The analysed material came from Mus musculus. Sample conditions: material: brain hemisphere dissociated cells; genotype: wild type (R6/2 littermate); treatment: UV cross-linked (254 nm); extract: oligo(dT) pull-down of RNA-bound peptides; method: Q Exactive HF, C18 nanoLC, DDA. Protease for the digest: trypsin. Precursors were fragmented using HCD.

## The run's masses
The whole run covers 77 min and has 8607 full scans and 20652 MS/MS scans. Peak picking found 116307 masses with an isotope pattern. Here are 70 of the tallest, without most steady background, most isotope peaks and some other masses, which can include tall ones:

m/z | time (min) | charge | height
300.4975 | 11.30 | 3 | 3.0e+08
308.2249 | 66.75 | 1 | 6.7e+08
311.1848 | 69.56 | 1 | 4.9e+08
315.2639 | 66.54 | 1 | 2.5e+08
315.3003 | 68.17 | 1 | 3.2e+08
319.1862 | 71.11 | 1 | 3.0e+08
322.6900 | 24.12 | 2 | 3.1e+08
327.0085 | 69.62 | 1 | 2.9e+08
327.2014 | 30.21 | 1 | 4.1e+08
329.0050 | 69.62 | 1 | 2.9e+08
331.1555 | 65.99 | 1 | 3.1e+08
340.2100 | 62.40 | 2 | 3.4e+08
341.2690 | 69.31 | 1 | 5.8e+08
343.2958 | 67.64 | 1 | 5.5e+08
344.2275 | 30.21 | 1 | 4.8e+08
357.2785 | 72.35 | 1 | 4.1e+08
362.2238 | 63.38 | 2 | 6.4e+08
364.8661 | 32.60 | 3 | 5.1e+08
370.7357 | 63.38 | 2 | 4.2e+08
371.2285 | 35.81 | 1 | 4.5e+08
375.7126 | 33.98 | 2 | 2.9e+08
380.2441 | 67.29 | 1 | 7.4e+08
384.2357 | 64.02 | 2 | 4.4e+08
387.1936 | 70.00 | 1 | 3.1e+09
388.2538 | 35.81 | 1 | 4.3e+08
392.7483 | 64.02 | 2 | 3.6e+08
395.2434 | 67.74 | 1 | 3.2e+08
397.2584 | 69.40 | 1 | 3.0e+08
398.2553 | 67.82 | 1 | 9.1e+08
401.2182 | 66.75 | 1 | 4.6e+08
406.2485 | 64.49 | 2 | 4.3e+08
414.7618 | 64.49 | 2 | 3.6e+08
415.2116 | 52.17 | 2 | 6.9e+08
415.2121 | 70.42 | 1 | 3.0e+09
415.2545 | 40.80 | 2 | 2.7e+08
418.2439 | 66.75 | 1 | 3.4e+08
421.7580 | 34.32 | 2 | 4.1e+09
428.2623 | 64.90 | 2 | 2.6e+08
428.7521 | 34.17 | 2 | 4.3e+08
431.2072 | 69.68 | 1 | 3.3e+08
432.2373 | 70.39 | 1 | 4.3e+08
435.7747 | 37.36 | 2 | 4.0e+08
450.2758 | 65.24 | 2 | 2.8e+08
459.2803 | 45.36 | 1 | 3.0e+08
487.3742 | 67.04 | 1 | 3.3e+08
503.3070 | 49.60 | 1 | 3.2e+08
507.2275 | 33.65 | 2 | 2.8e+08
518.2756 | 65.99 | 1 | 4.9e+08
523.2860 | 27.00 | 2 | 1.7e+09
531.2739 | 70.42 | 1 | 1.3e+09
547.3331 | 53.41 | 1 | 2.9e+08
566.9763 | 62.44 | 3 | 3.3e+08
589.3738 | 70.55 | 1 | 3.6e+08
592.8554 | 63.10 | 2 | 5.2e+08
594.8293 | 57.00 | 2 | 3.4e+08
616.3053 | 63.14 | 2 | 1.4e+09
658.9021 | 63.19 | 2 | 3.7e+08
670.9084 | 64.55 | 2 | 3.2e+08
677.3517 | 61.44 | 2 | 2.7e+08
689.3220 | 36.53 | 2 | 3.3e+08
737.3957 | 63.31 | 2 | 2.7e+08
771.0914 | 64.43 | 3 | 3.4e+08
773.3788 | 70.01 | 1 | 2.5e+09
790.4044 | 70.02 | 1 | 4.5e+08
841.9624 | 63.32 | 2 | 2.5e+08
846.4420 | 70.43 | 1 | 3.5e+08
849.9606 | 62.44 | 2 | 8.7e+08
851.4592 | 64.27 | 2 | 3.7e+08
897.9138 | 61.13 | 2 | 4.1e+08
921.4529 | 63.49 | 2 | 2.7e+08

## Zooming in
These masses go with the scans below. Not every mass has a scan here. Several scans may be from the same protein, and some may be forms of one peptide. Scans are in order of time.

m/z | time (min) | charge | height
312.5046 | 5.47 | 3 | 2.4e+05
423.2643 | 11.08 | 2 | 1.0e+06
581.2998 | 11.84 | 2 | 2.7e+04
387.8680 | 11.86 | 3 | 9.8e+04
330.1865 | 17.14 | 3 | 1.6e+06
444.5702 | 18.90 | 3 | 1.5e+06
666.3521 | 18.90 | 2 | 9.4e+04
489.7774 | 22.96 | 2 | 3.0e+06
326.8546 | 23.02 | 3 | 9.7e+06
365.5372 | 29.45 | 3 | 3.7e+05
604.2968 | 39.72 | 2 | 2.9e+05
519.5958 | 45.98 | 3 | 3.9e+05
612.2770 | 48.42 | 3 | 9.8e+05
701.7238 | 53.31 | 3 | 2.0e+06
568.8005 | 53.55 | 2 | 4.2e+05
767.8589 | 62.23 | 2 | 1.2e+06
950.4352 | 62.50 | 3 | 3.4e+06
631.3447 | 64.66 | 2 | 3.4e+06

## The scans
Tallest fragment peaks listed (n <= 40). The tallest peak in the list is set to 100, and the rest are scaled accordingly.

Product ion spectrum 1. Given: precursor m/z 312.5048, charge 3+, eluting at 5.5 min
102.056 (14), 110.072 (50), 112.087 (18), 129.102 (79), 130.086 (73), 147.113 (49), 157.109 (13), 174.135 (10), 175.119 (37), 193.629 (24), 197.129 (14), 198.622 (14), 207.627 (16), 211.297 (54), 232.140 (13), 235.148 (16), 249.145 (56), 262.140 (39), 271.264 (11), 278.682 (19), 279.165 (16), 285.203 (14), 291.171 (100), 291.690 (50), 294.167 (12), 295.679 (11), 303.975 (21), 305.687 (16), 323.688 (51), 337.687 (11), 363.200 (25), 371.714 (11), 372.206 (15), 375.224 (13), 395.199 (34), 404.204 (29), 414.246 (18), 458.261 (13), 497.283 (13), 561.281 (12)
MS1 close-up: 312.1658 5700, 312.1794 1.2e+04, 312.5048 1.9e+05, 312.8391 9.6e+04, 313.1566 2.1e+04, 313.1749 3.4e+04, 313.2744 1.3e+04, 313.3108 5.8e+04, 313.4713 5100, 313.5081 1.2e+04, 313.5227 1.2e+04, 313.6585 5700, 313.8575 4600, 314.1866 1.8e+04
Best match: RKEM(ox)IDK (near certain)
Protein: Spectrin beta chain, non-erythrocytic 1 (Sptbn1, Q62261)
Peak annotations:
102.056 14 Imm-E
110.072 50 none
112.087 18 Imm-R-NH3
129.102 79 y1-H2O
130.086 73 y1-NH3
147.113 49 y1
157.109 13 none
174.135 10 none
175.119 37 none
193.629 24 none
197.129 14 none
198.622 14 b3-H2O²⁺
207.627 16 b3²⁺
211.297 54 none
232.140 13 none
235.148 16 none
249.145 56 none
262.140 39 y2
271.264 11 none
278.682 19 none
279.165 16 none
285.203 14 b2
291.171 100 precursor-CH4SO³⁺
291.690 50 none
294.167 12 none
295.679 11 none
303.975 21 none
305.687 16 none
323.688 51 none
337.687 11 b5²⁺
363.200 25 none
371.714 11 none
372.206 15 none
375.224 13 y3
395.199 34 b6²⁺
404.204 29 none
414.246 18 b3
458.261 13 y4-CH4SO
497.283 13 b4-CH4SO
561.281 12 b4

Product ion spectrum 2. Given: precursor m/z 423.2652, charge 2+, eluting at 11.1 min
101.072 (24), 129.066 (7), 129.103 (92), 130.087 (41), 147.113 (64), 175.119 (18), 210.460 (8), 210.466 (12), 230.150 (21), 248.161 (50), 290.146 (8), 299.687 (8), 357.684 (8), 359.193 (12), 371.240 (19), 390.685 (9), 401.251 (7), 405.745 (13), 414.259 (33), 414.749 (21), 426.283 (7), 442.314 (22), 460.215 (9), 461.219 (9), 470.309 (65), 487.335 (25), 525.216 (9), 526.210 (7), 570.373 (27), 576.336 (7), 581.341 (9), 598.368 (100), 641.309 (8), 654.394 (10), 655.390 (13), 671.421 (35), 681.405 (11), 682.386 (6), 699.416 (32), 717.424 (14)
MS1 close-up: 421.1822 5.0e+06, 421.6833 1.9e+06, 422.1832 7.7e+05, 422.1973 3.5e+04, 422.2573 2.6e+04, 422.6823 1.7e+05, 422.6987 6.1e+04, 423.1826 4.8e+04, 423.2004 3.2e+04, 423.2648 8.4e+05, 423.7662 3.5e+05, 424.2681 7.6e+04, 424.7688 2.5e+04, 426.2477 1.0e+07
Best match: RLTVQTK (near certain)
Protein: Spectrin beta chain, non-erythrocytic 1 (Sptbn1, Q62261)
Peak annotations:
101.072 24 Imm-Q
129.066 7 none
129.103 92 y1-H2O
130.087 41 y1-NH3
147.113 64 y1
175.119 18 none
210.460 8 none
210.466 12 none
230.150 21 y2-H2O
248.161 50 y2
290.146 8 none
299.687 8 b5²⁺
357.684 8 none
359.193 12 y3-NH3
371.240 19 b3
390.685 9 none
401.251 7 none
405.745 13 none
414.259 33 precursor-H2O²⁺
414.749 21 precursor-NH3²⁺
426.283 7 none
442.314 22 a4
460.215 9 none
461.219 9 none
470.309 65 b4
487.335 25 none
525.216 9 none
526.210 7 none
570.373 27 a5
576.336 7 y5
581.341 9 b5-NH3
598.368 100 b5
641.309 8 none
654.394 10 none
655.390 13 none
671.421 35 a6
681.405 11 b6-H2O
682.386 6 b6-NH3
699.416 32 b6
717.424 14 none

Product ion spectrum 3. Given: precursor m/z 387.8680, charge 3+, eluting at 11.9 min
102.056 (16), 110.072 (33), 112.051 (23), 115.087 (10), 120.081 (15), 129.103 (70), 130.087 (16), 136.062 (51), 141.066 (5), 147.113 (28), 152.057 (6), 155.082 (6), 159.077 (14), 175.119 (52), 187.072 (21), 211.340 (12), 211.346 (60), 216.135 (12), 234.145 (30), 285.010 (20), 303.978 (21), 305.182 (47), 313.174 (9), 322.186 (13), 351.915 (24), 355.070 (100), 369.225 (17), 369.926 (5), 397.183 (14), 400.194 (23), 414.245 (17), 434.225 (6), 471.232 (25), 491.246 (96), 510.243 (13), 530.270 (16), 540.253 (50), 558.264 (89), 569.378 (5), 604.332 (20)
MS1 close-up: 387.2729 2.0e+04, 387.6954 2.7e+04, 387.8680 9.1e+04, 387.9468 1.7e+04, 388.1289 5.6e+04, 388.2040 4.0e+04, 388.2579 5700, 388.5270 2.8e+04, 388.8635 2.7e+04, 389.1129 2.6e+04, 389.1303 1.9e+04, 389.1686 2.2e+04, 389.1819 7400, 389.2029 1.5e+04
Best match: NREASLGEASK (near certain)
Protein: Spectrin beta chain, non-erythrocytic 1 (Sptbn1, Q62261)
Peak annotations:
102.056 16 Imm-E
110.072 33 none
112.051 23 none
115.087 10 none
120.081 15 none
129.103 70 y1-H2O
130.087 16 y1-NH3
136.062 51 none
141.066 5 none
147.113 28 y1
152.057 6 none
155.082 6 none
159.077 14 none
175.119 52 none
187.072 21 none
211.340 12 none
211.346 60 none
216.135 12 y2-H2O
234.145 30 y2
285.010 20 none
303.978 21 none
305.182 47 y3
313.174 9 none
322.186 13 none
351.915 24 none
355.070 100 none
369.225 17 none
369.926 5 none
397.183 14 none
400.194 23 b3
414.245 17 none
434.225 6 y4
471.232 25 b4
491.246 96 y5
510.243 13 none
530.270 16 a5
540.253 50 b5-H2O
558.264 89 b5
569.378 5 none
604.332 20 y6

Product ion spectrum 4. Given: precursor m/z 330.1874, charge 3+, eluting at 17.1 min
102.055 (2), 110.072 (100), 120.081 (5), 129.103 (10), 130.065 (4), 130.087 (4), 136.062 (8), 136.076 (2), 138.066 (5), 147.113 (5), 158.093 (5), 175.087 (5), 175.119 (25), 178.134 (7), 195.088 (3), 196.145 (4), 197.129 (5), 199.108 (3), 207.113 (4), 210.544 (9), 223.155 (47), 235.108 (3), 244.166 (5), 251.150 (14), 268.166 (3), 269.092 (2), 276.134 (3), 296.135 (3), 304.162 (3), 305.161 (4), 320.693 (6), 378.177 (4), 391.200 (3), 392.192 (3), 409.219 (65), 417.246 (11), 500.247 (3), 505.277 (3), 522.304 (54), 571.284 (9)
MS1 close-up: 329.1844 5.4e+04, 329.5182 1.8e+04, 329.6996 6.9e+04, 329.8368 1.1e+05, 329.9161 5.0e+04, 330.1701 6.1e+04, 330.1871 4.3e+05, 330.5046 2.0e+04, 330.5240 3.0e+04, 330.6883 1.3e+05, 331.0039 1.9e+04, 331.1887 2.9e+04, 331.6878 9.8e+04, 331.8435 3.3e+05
Best match: KINELM(ox)PK (very likely)
Protein: Mesencephalic astrocyte-derived neurotrophic factor (Manf, Q9CXI5)
Peak annotations:
102.055 2 Imm-E
110.072 100 none
120.081 5 none
129.103 10 y1-H2O
130.065 4 none
130.087 4 y1-NH3
136.062 8 none
136.076 2 none
138.066 5 none
147.113 5 y1
158.093 5 none
175.087 5 none
175.119 25 none
178.134 7 none
195.088 3 none
196.145 4 none
197.129 5 none
199.108 3 none
207.113 4 none
210.544 9 none
223.155 47 none
235.108 3 none
244.166 5 y2
251.150 14 none
268.166 3 none
269.092 2 none
276.134 3 none
296.135 3 none
304.162 3 none
305.161 4 none
320.693 6 none
378.177 4 none
391.200 3 y3
392.192 3 none
409.219 65 none
417.246 11 none
500.247 3 none
505.277 3 none
522.304 54 none
571.284 9 none

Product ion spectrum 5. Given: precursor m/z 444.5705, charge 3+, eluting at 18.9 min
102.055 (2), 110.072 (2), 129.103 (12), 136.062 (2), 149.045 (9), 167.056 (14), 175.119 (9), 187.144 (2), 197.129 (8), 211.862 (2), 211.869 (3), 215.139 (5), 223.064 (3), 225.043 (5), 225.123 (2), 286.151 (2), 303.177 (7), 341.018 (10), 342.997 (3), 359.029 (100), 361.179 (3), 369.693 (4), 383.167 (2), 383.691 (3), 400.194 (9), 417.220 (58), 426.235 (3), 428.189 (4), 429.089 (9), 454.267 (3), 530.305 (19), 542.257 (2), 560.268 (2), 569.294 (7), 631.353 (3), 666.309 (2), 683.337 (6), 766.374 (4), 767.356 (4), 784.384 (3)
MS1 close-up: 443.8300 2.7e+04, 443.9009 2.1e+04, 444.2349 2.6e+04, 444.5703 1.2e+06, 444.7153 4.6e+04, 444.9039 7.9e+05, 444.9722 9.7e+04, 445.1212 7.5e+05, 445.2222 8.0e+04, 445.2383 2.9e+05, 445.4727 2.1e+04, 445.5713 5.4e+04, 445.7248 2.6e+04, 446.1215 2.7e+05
Best match: ELKTDNTLNQR (near certain)
Protein: Polypyrimidine tract-binding protein 2 (Ptbp2, Q91Z31)
Peak annotations:
102.055 2 a1
110.072 2 none
129.103 12 none
136.062 2 none
149.045 9 none
167.056 14 none
175.119 9 y1
187.144 2 none
197.129 8 none
211.862 2 none
211.869 3 none
215.139 5 a2
223.064 3 none
225.043 5 none
225.123 2 b2-H2O
286.151 2 y2-NH3
303.177 7 y2
341.018 10 none
342.997 3 none
359.029 100 none
361.179 3 none
369.693 4 none
383.167 2 none
383.691 3 none
400.194 9 y3-NH3
417.220 58 y3
426.235 3 none
428.189 4 none
429.089 9 none
454.267 3 b4-H2O
530.305 19 y4
542.257 2 none
560.268 2 none
569.294 7 b5-H2O
631.353 3 y5
666.309 2 none
683.337 6 b6-H2O
766.374 4 none
767.356 4 none
784.384 3 b7-H2O

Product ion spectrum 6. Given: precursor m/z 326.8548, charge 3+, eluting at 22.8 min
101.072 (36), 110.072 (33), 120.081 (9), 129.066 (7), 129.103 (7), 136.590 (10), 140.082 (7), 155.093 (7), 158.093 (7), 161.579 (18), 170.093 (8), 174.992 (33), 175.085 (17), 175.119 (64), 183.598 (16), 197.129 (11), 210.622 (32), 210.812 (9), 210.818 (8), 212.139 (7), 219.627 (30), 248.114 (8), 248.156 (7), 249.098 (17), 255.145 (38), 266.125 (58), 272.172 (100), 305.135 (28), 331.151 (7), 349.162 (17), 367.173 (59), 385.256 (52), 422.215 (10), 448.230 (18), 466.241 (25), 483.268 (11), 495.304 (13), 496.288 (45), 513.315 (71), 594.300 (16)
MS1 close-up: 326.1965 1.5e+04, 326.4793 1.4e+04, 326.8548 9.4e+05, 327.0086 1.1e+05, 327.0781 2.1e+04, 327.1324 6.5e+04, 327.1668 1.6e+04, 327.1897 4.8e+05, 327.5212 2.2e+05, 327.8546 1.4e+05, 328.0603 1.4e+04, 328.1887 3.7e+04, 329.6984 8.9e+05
Best match: HQTVQLPR (near certain)
Protein: Polypyrimidine tract-binding protein 2 (Ptbp2, Q91Z31)
Peak annotations:
101.072 36 Imm-Q
110.072 33 Imm-H
120.081 9 none
129.066 7 none
129.103 7 none
136.590 10 y2²⁺
140.082 7 none
155.093 7 none
158.093 7 y1-NH3
161.579 18 none
170.093 8 none
174.992 33 none
175.085 17 b3-H2O²⁺
175.119 64 y1
183.598 16 none
197.129 11 none
210.622 32 none
210.812 9 none
210.818 8 none
212.139 7 none
219.627 30 none
248.114 8 b2-H2O
248.156 7 none
249.098 17 b2-NH3
255.145 38 y2-NH3
266.125 58 b2
272.172 100 y2
305.135 28 none
331.151 7 none
349.162 17 b3-H2O
367.173 59 b3
385.256 52 y3
422.215 10 none
448.230 18 b4-H2O
466.241 25 b4
483.268 11 none
495.304 13 y4-H2O
496.288 45 y4-NH3
513.315 71 y4
594.300 16 b5

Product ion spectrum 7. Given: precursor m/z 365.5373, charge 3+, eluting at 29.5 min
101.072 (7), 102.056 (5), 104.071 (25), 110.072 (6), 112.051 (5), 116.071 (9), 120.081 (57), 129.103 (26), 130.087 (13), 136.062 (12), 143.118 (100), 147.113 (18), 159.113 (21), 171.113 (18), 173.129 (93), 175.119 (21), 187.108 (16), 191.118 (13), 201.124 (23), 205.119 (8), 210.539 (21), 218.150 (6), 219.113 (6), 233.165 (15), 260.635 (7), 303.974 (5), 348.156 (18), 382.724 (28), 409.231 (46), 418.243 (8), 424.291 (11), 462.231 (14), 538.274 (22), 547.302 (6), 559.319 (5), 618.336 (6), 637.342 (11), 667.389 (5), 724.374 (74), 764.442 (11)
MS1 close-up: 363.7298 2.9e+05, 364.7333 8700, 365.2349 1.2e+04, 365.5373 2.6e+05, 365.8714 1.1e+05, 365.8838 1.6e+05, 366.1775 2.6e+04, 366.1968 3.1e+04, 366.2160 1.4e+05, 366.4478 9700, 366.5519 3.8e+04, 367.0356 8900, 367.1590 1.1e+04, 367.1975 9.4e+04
Best match: GITVSVEPHR (near certain)
Protein: RNA 2'-O-methyltransferase FBLL1 (Fbll1, Q80WS3)
Peak annotations:
101.072 7 none
102.056 5 Imm-E
104.071 25 none
110.072 6 Imm-H
112.051 5 none
116.071 9 none
120.081 57 none
129.103 26 none
130.087 13 none
136.062 12 none
143.118 100 a2
147.113 18 none
159.113 21 none
171.113 18 b2
173.129 93 none
175.119 21 y1
187.108 16 none
191.118 13 none
201.124 23 none
205.119 8 y3²⁺
210.539 21 none
218.150 6 none
219.113 6 none
233.165 15 none
260.635 7 y4-H2O²⁺
303.974 5 none
348.156 18 none
382.724 28 none
409.231 46 y3
418.243 8 none
424.291 11 none
462.231 14 none
538.274 22 y4
547.302 6 none
559.319 5 none
618.336 6 none
637.342 11 y5
667.389 5 none
724.374 74 y6
764.442 11 none

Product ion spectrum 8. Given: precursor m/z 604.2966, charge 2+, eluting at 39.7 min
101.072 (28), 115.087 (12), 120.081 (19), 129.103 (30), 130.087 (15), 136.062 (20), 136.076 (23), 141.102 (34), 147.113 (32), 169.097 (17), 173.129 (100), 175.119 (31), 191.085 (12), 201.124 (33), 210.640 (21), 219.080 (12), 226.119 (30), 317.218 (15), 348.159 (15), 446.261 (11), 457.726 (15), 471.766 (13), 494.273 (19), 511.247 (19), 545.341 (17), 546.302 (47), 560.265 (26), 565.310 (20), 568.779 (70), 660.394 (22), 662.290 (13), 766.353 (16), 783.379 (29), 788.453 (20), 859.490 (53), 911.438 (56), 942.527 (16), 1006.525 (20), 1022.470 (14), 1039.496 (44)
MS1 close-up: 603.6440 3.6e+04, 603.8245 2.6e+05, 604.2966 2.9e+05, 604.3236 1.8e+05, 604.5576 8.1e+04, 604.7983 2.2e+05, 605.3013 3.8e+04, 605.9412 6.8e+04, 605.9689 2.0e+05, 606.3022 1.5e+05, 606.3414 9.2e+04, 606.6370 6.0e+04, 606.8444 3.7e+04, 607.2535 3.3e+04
Best match: APQQW(diox)ATFAR (very likely)
Protein: Large ribosomal subunit protein uL13m (Mrpl13, Q9D1P0)
Peak annotations:
101.072 28 Imm-Q
115.087 12 none
120.081 19 Imm-F
129.103 30 none
130.087 15 none
136.062 20 none
136.076 23 none
141.102 34 a2
147.113 32 none
169.097 17 b2
173.129 100 none
175.119 31 y1
191.085 12 none
201.124 33 none
210.640 21 none
219.080 12 none
226.119 30 none
317.218 15 none
348.159 15 none
446.261 11 none
457.726 15 none
471.766 13 none
494.273 19 y4
511.247 19 y8-H2O²⁺
545.341 17 none
546.302 47 none
560.265 26 y9-NH3²⁺
565.310 20 y5
568.779 70 y9²⁺
660.394 22 none
662.290 13 none
766.353 16 y6-NH3
783.379 29 y6
788.453 20 none
859.490 53 none
911.438 56 y7
942.527 16 none
1006.525 20 none
1022.470 14 y8-NH3
1039.496 44 y8

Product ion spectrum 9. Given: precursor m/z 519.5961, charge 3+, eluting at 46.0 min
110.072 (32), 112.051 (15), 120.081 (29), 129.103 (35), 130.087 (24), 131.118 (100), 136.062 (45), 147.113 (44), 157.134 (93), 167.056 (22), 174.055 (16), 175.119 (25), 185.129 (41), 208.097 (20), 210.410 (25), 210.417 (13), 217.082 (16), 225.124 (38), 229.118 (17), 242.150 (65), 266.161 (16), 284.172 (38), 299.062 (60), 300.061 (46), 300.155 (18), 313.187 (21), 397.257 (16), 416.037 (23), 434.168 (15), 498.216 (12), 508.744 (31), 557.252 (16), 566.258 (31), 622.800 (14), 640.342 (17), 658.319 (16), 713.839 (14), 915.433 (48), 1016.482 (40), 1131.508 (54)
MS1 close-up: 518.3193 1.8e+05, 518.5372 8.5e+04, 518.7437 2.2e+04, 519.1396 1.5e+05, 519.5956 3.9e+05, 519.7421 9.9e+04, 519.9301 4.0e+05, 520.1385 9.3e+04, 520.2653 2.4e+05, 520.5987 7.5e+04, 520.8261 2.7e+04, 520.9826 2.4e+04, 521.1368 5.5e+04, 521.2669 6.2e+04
Best match: LQALDTGW(diox)NELHK (very likely)
Protein: Spectrin beta chain, non-erythrocytic 1 (Sptbn1, Q62261)
Peak annotations:
110.072 32 Imm-H
112.051 15 none
120.081 29 none
129.103 35 y1-H2O
130.087 24 y1-NH3
131.118 100 none
136.062 45 none
147.113 44 y1
157.134 93 AL-CO internal
167.056 22 none
174.055 16 none
175.119 25 none
185.129 41 AL internal
208.097 20 none
210.410 25 none
210.417 13 none
217.082 16 DT internal
225.124 38 b2-NH3
229.118 17 LD internal
242.150 65 b2
266.161 16 y2-H2O
284.172 38 y2
299.062 60 none
300.061 46 none
300.155 18 ALD internal
313.187 21 b3
397.257 16 y3
416.037 23 none
434.168 15 none
498.216 12 none
508.744 31 y8²⁺
557.252 16 y9-H2O²⁺
566.258 31 y9²⁺
622.800 14 y10²⁺
640.342 17 y5
658.319 16 y11²⁺
713.839 14 y12-NH3²⁺
915.433 48 y7
1016.482 40 y8
1131.508 54 y9

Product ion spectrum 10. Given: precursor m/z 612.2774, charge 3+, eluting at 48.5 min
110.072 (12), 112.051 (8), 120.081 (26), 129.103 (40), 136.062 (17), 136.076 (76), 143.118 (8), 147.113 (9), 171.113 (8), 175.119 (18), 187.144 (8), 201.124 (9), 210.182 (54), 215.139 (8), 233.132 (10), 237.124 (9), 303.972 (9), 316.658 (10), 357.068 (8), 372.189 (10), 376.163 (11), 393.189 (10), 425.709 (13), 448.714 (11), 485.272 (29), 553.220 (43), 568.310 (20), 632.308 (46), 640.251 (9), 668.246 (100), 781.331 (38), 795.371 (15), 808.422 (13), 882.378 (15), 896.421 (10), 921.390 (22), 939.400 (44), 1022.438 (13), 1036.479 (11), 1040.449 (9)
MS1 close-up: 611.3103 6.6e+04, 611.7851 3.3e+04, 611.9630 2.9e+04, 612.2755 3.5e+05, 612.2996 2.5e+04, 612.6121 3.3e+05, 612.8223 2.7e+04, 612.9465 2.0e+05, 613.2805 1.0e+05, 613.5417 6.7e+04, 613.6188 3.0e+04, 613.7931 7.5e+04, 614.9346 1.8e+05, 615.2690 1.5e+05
Best match: KGADIM(ox)YTGTLDC(cam)W(diox)R (very likely)
Protein: ADP/ATP translocase 1 (Slc25a4, P48962)
Peak annotations:
110.072 12 none
112.051 8 none
120.081 26 none
129.103 40 none
136.062 17 none
136.076 76 Imm-Y
143.118 8 none
147.113 9 none
171.113 8 none
175.119 18 y1
187.144 8 TL-CO internal
201.124 9 none
210.182 54 none
215.139 8 TL internal
233.132 10 none
237.124 9 none
303.972 9 none
316.658 10 b6²⁺
357.068 8 none
372.189 10 b4
376.163 11 y2-NH3
393.189 10 y2
425.709 13 none
448.714 11 b8²⁺
485.272 29 b5
553.220 43 y3
568.310 20 b6-CH4SO
632.308 46 b6
640.251 9 none
668.246 100 y4
781.331 38 y5
795.371 15 b7
808.422 13 none
882.378 15 y6
896.421 10 b8
921.390 22 y7-H2O
939.400 44 y7
1022.438 13 y8-H2O
1036.479 11 b10-H2O
1040.449 9 y8

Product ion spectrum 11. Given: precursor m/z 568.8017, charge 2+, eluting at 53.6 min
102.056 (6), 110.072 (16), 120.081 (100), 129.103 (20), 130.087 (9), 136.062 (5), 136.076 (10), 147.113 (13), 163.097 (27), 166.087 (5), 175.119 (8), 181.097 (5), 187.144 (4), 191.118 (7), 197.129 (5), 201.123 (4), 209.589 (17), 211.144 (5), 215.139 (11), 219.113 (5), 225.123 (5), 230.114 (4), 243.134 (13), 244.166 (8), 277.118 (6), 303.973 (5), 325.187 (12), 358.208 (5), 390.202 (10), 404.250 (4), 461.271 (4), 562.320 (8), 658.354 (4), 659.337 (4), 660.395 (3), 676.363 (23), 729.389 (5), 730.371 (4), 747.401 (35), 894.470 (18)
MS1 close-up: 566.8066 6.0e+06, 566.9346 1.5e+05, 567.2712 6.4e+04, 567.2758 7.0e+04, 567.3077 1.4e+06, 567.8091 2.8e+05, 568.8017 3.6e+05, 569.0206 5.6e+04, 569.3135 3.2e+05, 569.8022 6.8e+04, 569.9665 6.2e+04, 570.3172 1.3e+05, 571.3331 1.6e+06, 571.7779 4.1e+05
Best match: (fo)-TLFANTGGTVK (very likely)
Protein: Polypyrimidine tract-binding protein 2 (Ptbp2, Q91Z31)
Peak annotations:
102.056 6 a1
110.072 16 none
120.081 100 Imm-F
129.103 20 y1-H2O
130.087 9 y1-NH3
136.062 5 none
136.076 10 none
147.113 13 y1
163.097 27 none
166.087 5 none
175.119 8 none
181.097 5 none
187.144 4 none
191.118 7 FA-CO internal
197.129 5 none
201.123 4 TV internal
209.589 17 none
211.144 5 none
215.139 11 a2
219.113 5 FA internal
225.123 5 b2-H2O
230.114 4 none
243.134 13 b2
244.166 8 none
277.118 6 none
303.973 5 none
325.187 12 none
358.208 5 none
390.202 10 b3
404.250 4 y4
461.271 4 y5
562.320 8 y6
658.354 4 y7-H2O
659.337 4 y7-NH3
660.395 3 none
676.363 23 y7
729.389 5 y8-H2O
730.371 4 y8-NH3
747.401 35 y8
894.470 18 y9

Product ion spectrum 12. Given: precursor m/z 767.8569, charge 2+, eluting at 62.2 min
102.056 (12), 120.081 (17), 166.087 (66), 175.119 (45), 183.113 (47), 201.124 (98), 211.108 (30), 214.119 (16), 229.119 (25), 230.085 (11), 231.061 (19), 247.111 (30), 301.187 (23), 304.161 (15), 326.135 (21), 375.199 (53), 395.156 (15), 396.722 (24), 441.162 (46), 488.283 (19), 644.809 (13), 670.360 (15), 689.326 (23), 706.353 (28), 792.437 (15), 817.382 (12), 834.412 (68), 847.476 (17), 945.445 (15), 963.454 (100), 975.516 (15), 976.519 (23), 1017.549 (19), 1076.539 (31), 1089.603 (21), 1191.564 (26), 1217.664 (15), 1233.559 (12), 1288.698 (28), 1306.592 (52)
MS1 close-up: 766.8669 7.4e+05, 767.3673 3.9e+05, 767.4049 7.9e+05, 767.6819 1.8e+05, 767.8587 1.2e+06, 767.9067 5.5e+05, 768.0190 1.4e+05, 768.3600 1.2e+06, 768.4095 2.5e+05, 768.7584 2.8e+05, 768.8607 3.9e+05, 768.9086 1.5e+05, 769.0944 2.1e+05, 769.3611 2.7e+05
Best match: EVDDLEQW(diox)IAER (very likely)
Protein: Spectrin beta chain, non-erythrocytic 1 (Sptbn1, Q62261)
Peak annotations:
102.056 12 a1
120.081 17 none
166.087 66 none
175.119 45 y1
183.113 47 none
201.124 98 a2
211.108 30 b2-H2O
214.119 16 none
229.119 25 b2
230.085 11 none
231.061 19 DD internal
247.111 30 none
301.187 23 none
304.161 15 y2
326.135 21 b3-H2O
375.199 53 y3
395.156 15 none
396.722 24 none
441.162 46 b4-H2O
488.283 19 y4
644.809 13 none
670.360 15 none
689.326 23 y5-NH3
706.353 28 y5
792.437 15 none
817.382 12 y6-NH3
834.412 68 y6
847.476 17 none
945.445 15 y7-H2O
963.454 100 y7
975.516 15 none
976.519 23 none
1017.549 19 none
1076.539 31 y8
1089.603 21 none
1191.564 26 y9
1217.664 15 none
1233.559 12 none
1288.698 28 none
1306.592 52 y10

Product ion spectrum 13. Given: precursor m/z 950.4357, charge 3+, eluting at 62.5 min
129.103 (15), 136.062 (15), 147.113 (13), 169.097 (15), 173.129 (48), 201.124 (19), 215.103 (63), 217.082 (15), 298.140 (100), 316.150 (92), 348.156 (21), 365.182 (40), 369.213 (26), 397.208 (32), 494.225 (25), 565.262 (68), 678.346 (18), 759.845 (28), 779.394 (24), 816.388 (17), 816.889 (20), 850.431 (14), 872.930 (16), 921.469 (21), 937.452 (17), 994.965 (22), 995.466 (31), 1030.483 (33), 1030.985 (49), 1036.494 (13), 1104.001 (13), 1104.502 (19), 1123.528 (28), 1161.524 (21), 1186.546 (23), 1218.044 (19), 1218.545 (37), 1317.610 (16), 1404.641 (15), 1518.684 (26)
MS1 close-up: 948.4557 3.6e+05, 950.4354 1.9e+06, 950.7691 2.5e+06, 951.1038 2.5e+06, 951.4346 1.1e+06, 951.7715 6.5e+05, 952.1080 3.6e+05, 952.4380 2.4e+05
Best match: VDTVNNM(ox)ADELINSGHSDAATIAEW(diox)K (very likely)
Protein: Spectrin beta chain, non-erythrocytic 1 (Sptbn1, Q62261)
Peak annotations:
129.103 15 y1-H2O
136.062 15 none
147.113 13 y1
169.097 15 none
173.129 48 TV-CO internal
201.124 19 TV internal
215.103 63 b2
217.082 15 DT internal
298.140 100 b3-H2O
316.150 92 b3
348.156 21 y2-NH3
365.182 40 y2
369.213 26 none
397.208 32 b4-H2O
494.225 25 y3
565.262 68 y4
678.346 18 y5
759.845 28 y14²⁺
779.394 24 y6
816.388 17 y15²⁺
816.889 20 y15²⁺ 13C
850.431 14 y7
872.930 16 y16²⁺
921.469 21 y8
937.452 17 y17²⁺
994.965 22 y18²⁺
995.466 31 y18²⁺ 13C
1030.483 33 y19²⁺
1030.985 49 y19²⁺ 13C
1036.494 13 y9
1104.001 13 y20²⁺
1104.502 19 y20²⁺ 13C
1123.528 28 y10
1161.524 21 none
1186.546 23 none
1218.044 19 y22²⁺
1218.545 37 y22²⁺ 13C
1317.610 16 y12
1404.641 15 y13
1518.684 26 y14

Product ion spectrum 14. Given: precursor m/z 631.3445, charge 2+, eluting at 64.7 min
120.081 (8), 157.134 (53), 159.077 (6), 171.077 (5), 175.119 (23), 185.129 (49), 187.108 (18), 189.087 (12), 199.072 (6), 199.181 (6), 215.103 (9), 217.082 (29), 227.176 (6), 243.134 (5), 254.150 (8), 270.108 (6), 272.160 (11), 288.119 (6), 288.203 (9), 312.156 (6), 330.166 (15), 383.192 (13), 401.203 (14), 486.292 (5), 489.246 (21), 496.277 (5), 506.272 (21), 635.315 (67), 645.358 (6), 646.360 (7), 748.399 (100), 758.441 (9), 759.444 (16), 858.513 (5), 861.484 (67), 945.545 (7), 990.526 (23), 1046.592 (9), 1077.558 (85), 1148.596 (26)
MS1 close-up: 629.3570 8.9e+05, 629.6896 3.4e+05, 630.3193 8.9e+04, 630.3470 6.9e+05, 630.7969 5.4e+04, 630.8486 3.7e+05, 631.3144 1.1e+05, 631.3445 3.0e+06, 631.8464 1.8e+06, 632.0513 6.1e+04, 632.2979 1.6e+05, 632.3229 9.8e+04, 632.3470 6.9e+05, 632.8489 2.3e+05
Best match: LASELLEW(diox)IR (very likely)
Protein: Alpha-actinin-2 (Actn2, Q9JI91) (or a close relative)
Peak annotations:
120.081 8 none
157.134 53 a2
159.077 6 AS internal
171.077 5 none
175.119 23 y1
185.129 49 b2
187.108 18 none
189.087 12 SE-CO internal
199.072 6 SE-H2O internal
199.181 6 LL-CO internal
215.103 9 none
217.082 29 SE internal
227.176 6 LL internal
243.134 5 EL internal
254.150 8 b3-H2O
270.108 6 ASE-H2O internal
272.160 11 b3
288.119 6 ASE internal
288.203 9 y2
312.156 6 SEL-H2O internal
330.166 15 SEL internal
383.192 13 b4-H2O
401.203 14 b4
486.292 5 none
489.246 21 y3-NH3
496.277 5 b5-H2O
506.272 21 y3
635.315 67 y4
645.358 6 none
646.360 7 none
748.399 100 y5
758.441 9 none
759.444 16 none
858.513 5 none
861.484 67 y6
945.545 7 none
990.526 23 y7
1046.592 9 none
1077.558 85 y8
1148.596 26 y9

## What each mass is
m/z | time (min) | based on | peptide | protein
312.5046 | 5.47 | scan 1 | RKEM(ox)IDK | Sptbn1
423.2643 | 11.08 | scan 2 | RLTVQTK | Sptbn1
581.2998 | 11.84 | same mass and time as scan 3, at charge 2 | NREASLGEASK | Sptbn1
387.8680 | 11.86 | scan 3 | NREASLGEASK | Sptbn1
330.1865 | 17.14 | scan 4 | KINELM(ox)PK | Manf
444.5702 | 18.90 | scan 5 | ELKTDNTLNQR | Ptbp2
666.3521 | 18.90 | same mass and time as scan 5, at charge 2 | ELKTDNTLNQR | Ptbp2
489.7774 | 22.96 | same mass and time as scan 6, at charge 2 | HQTVQLPR | Ptbp2
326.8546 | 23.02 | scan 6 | HQTVQLPR | Ptbp2
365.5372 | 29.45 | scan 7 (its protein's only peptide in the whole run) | GITVSVEPHR | Fbll1 (rests on one peptide)
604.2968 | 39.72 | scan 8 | APQQW(diox)ATFAR | Mrpl13
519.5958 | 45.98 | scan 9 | LQALDTGW(diox)NELHK | Sptbn1
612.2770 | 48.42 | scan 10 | KGADIM(ox)YTGTLDC(cam)W(diox)R | Slc25a4
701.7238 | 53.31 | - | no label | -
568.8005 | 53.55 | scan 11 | (fo)-TLFANTGGTVK | Ptbp2
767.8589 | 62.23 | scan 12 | EVDDLEQW(diox)IAER | Sptbn1
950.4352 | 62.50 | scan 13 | VDTVNNM(ox)ADELINSGHSDAATIAEW(diox)K | Sptbn1
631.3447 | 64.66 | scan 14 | LASELLEW(diox)IR | Actn2 (or a close relative)

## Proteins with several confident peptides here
- Scans 1, 2, 3, 9, 12 and 13: 6 peptides of Spectrin beta chain, non-erythrocytic 1 (Sptbn1, Q62261). These scans cover residues 1053-1063, 1144-1156, 1460-1466, 1706-1717, 1755-1780 and 1999-2005 of its 2363 residues.
- Scans 5, 6 and 11: 3 peptides of Polypyrimidine tract-binding protein 2 (Ptbp2, Q91Z31). These scans cover residues 135-145, 412-419 and 473-483 of its 531 residues.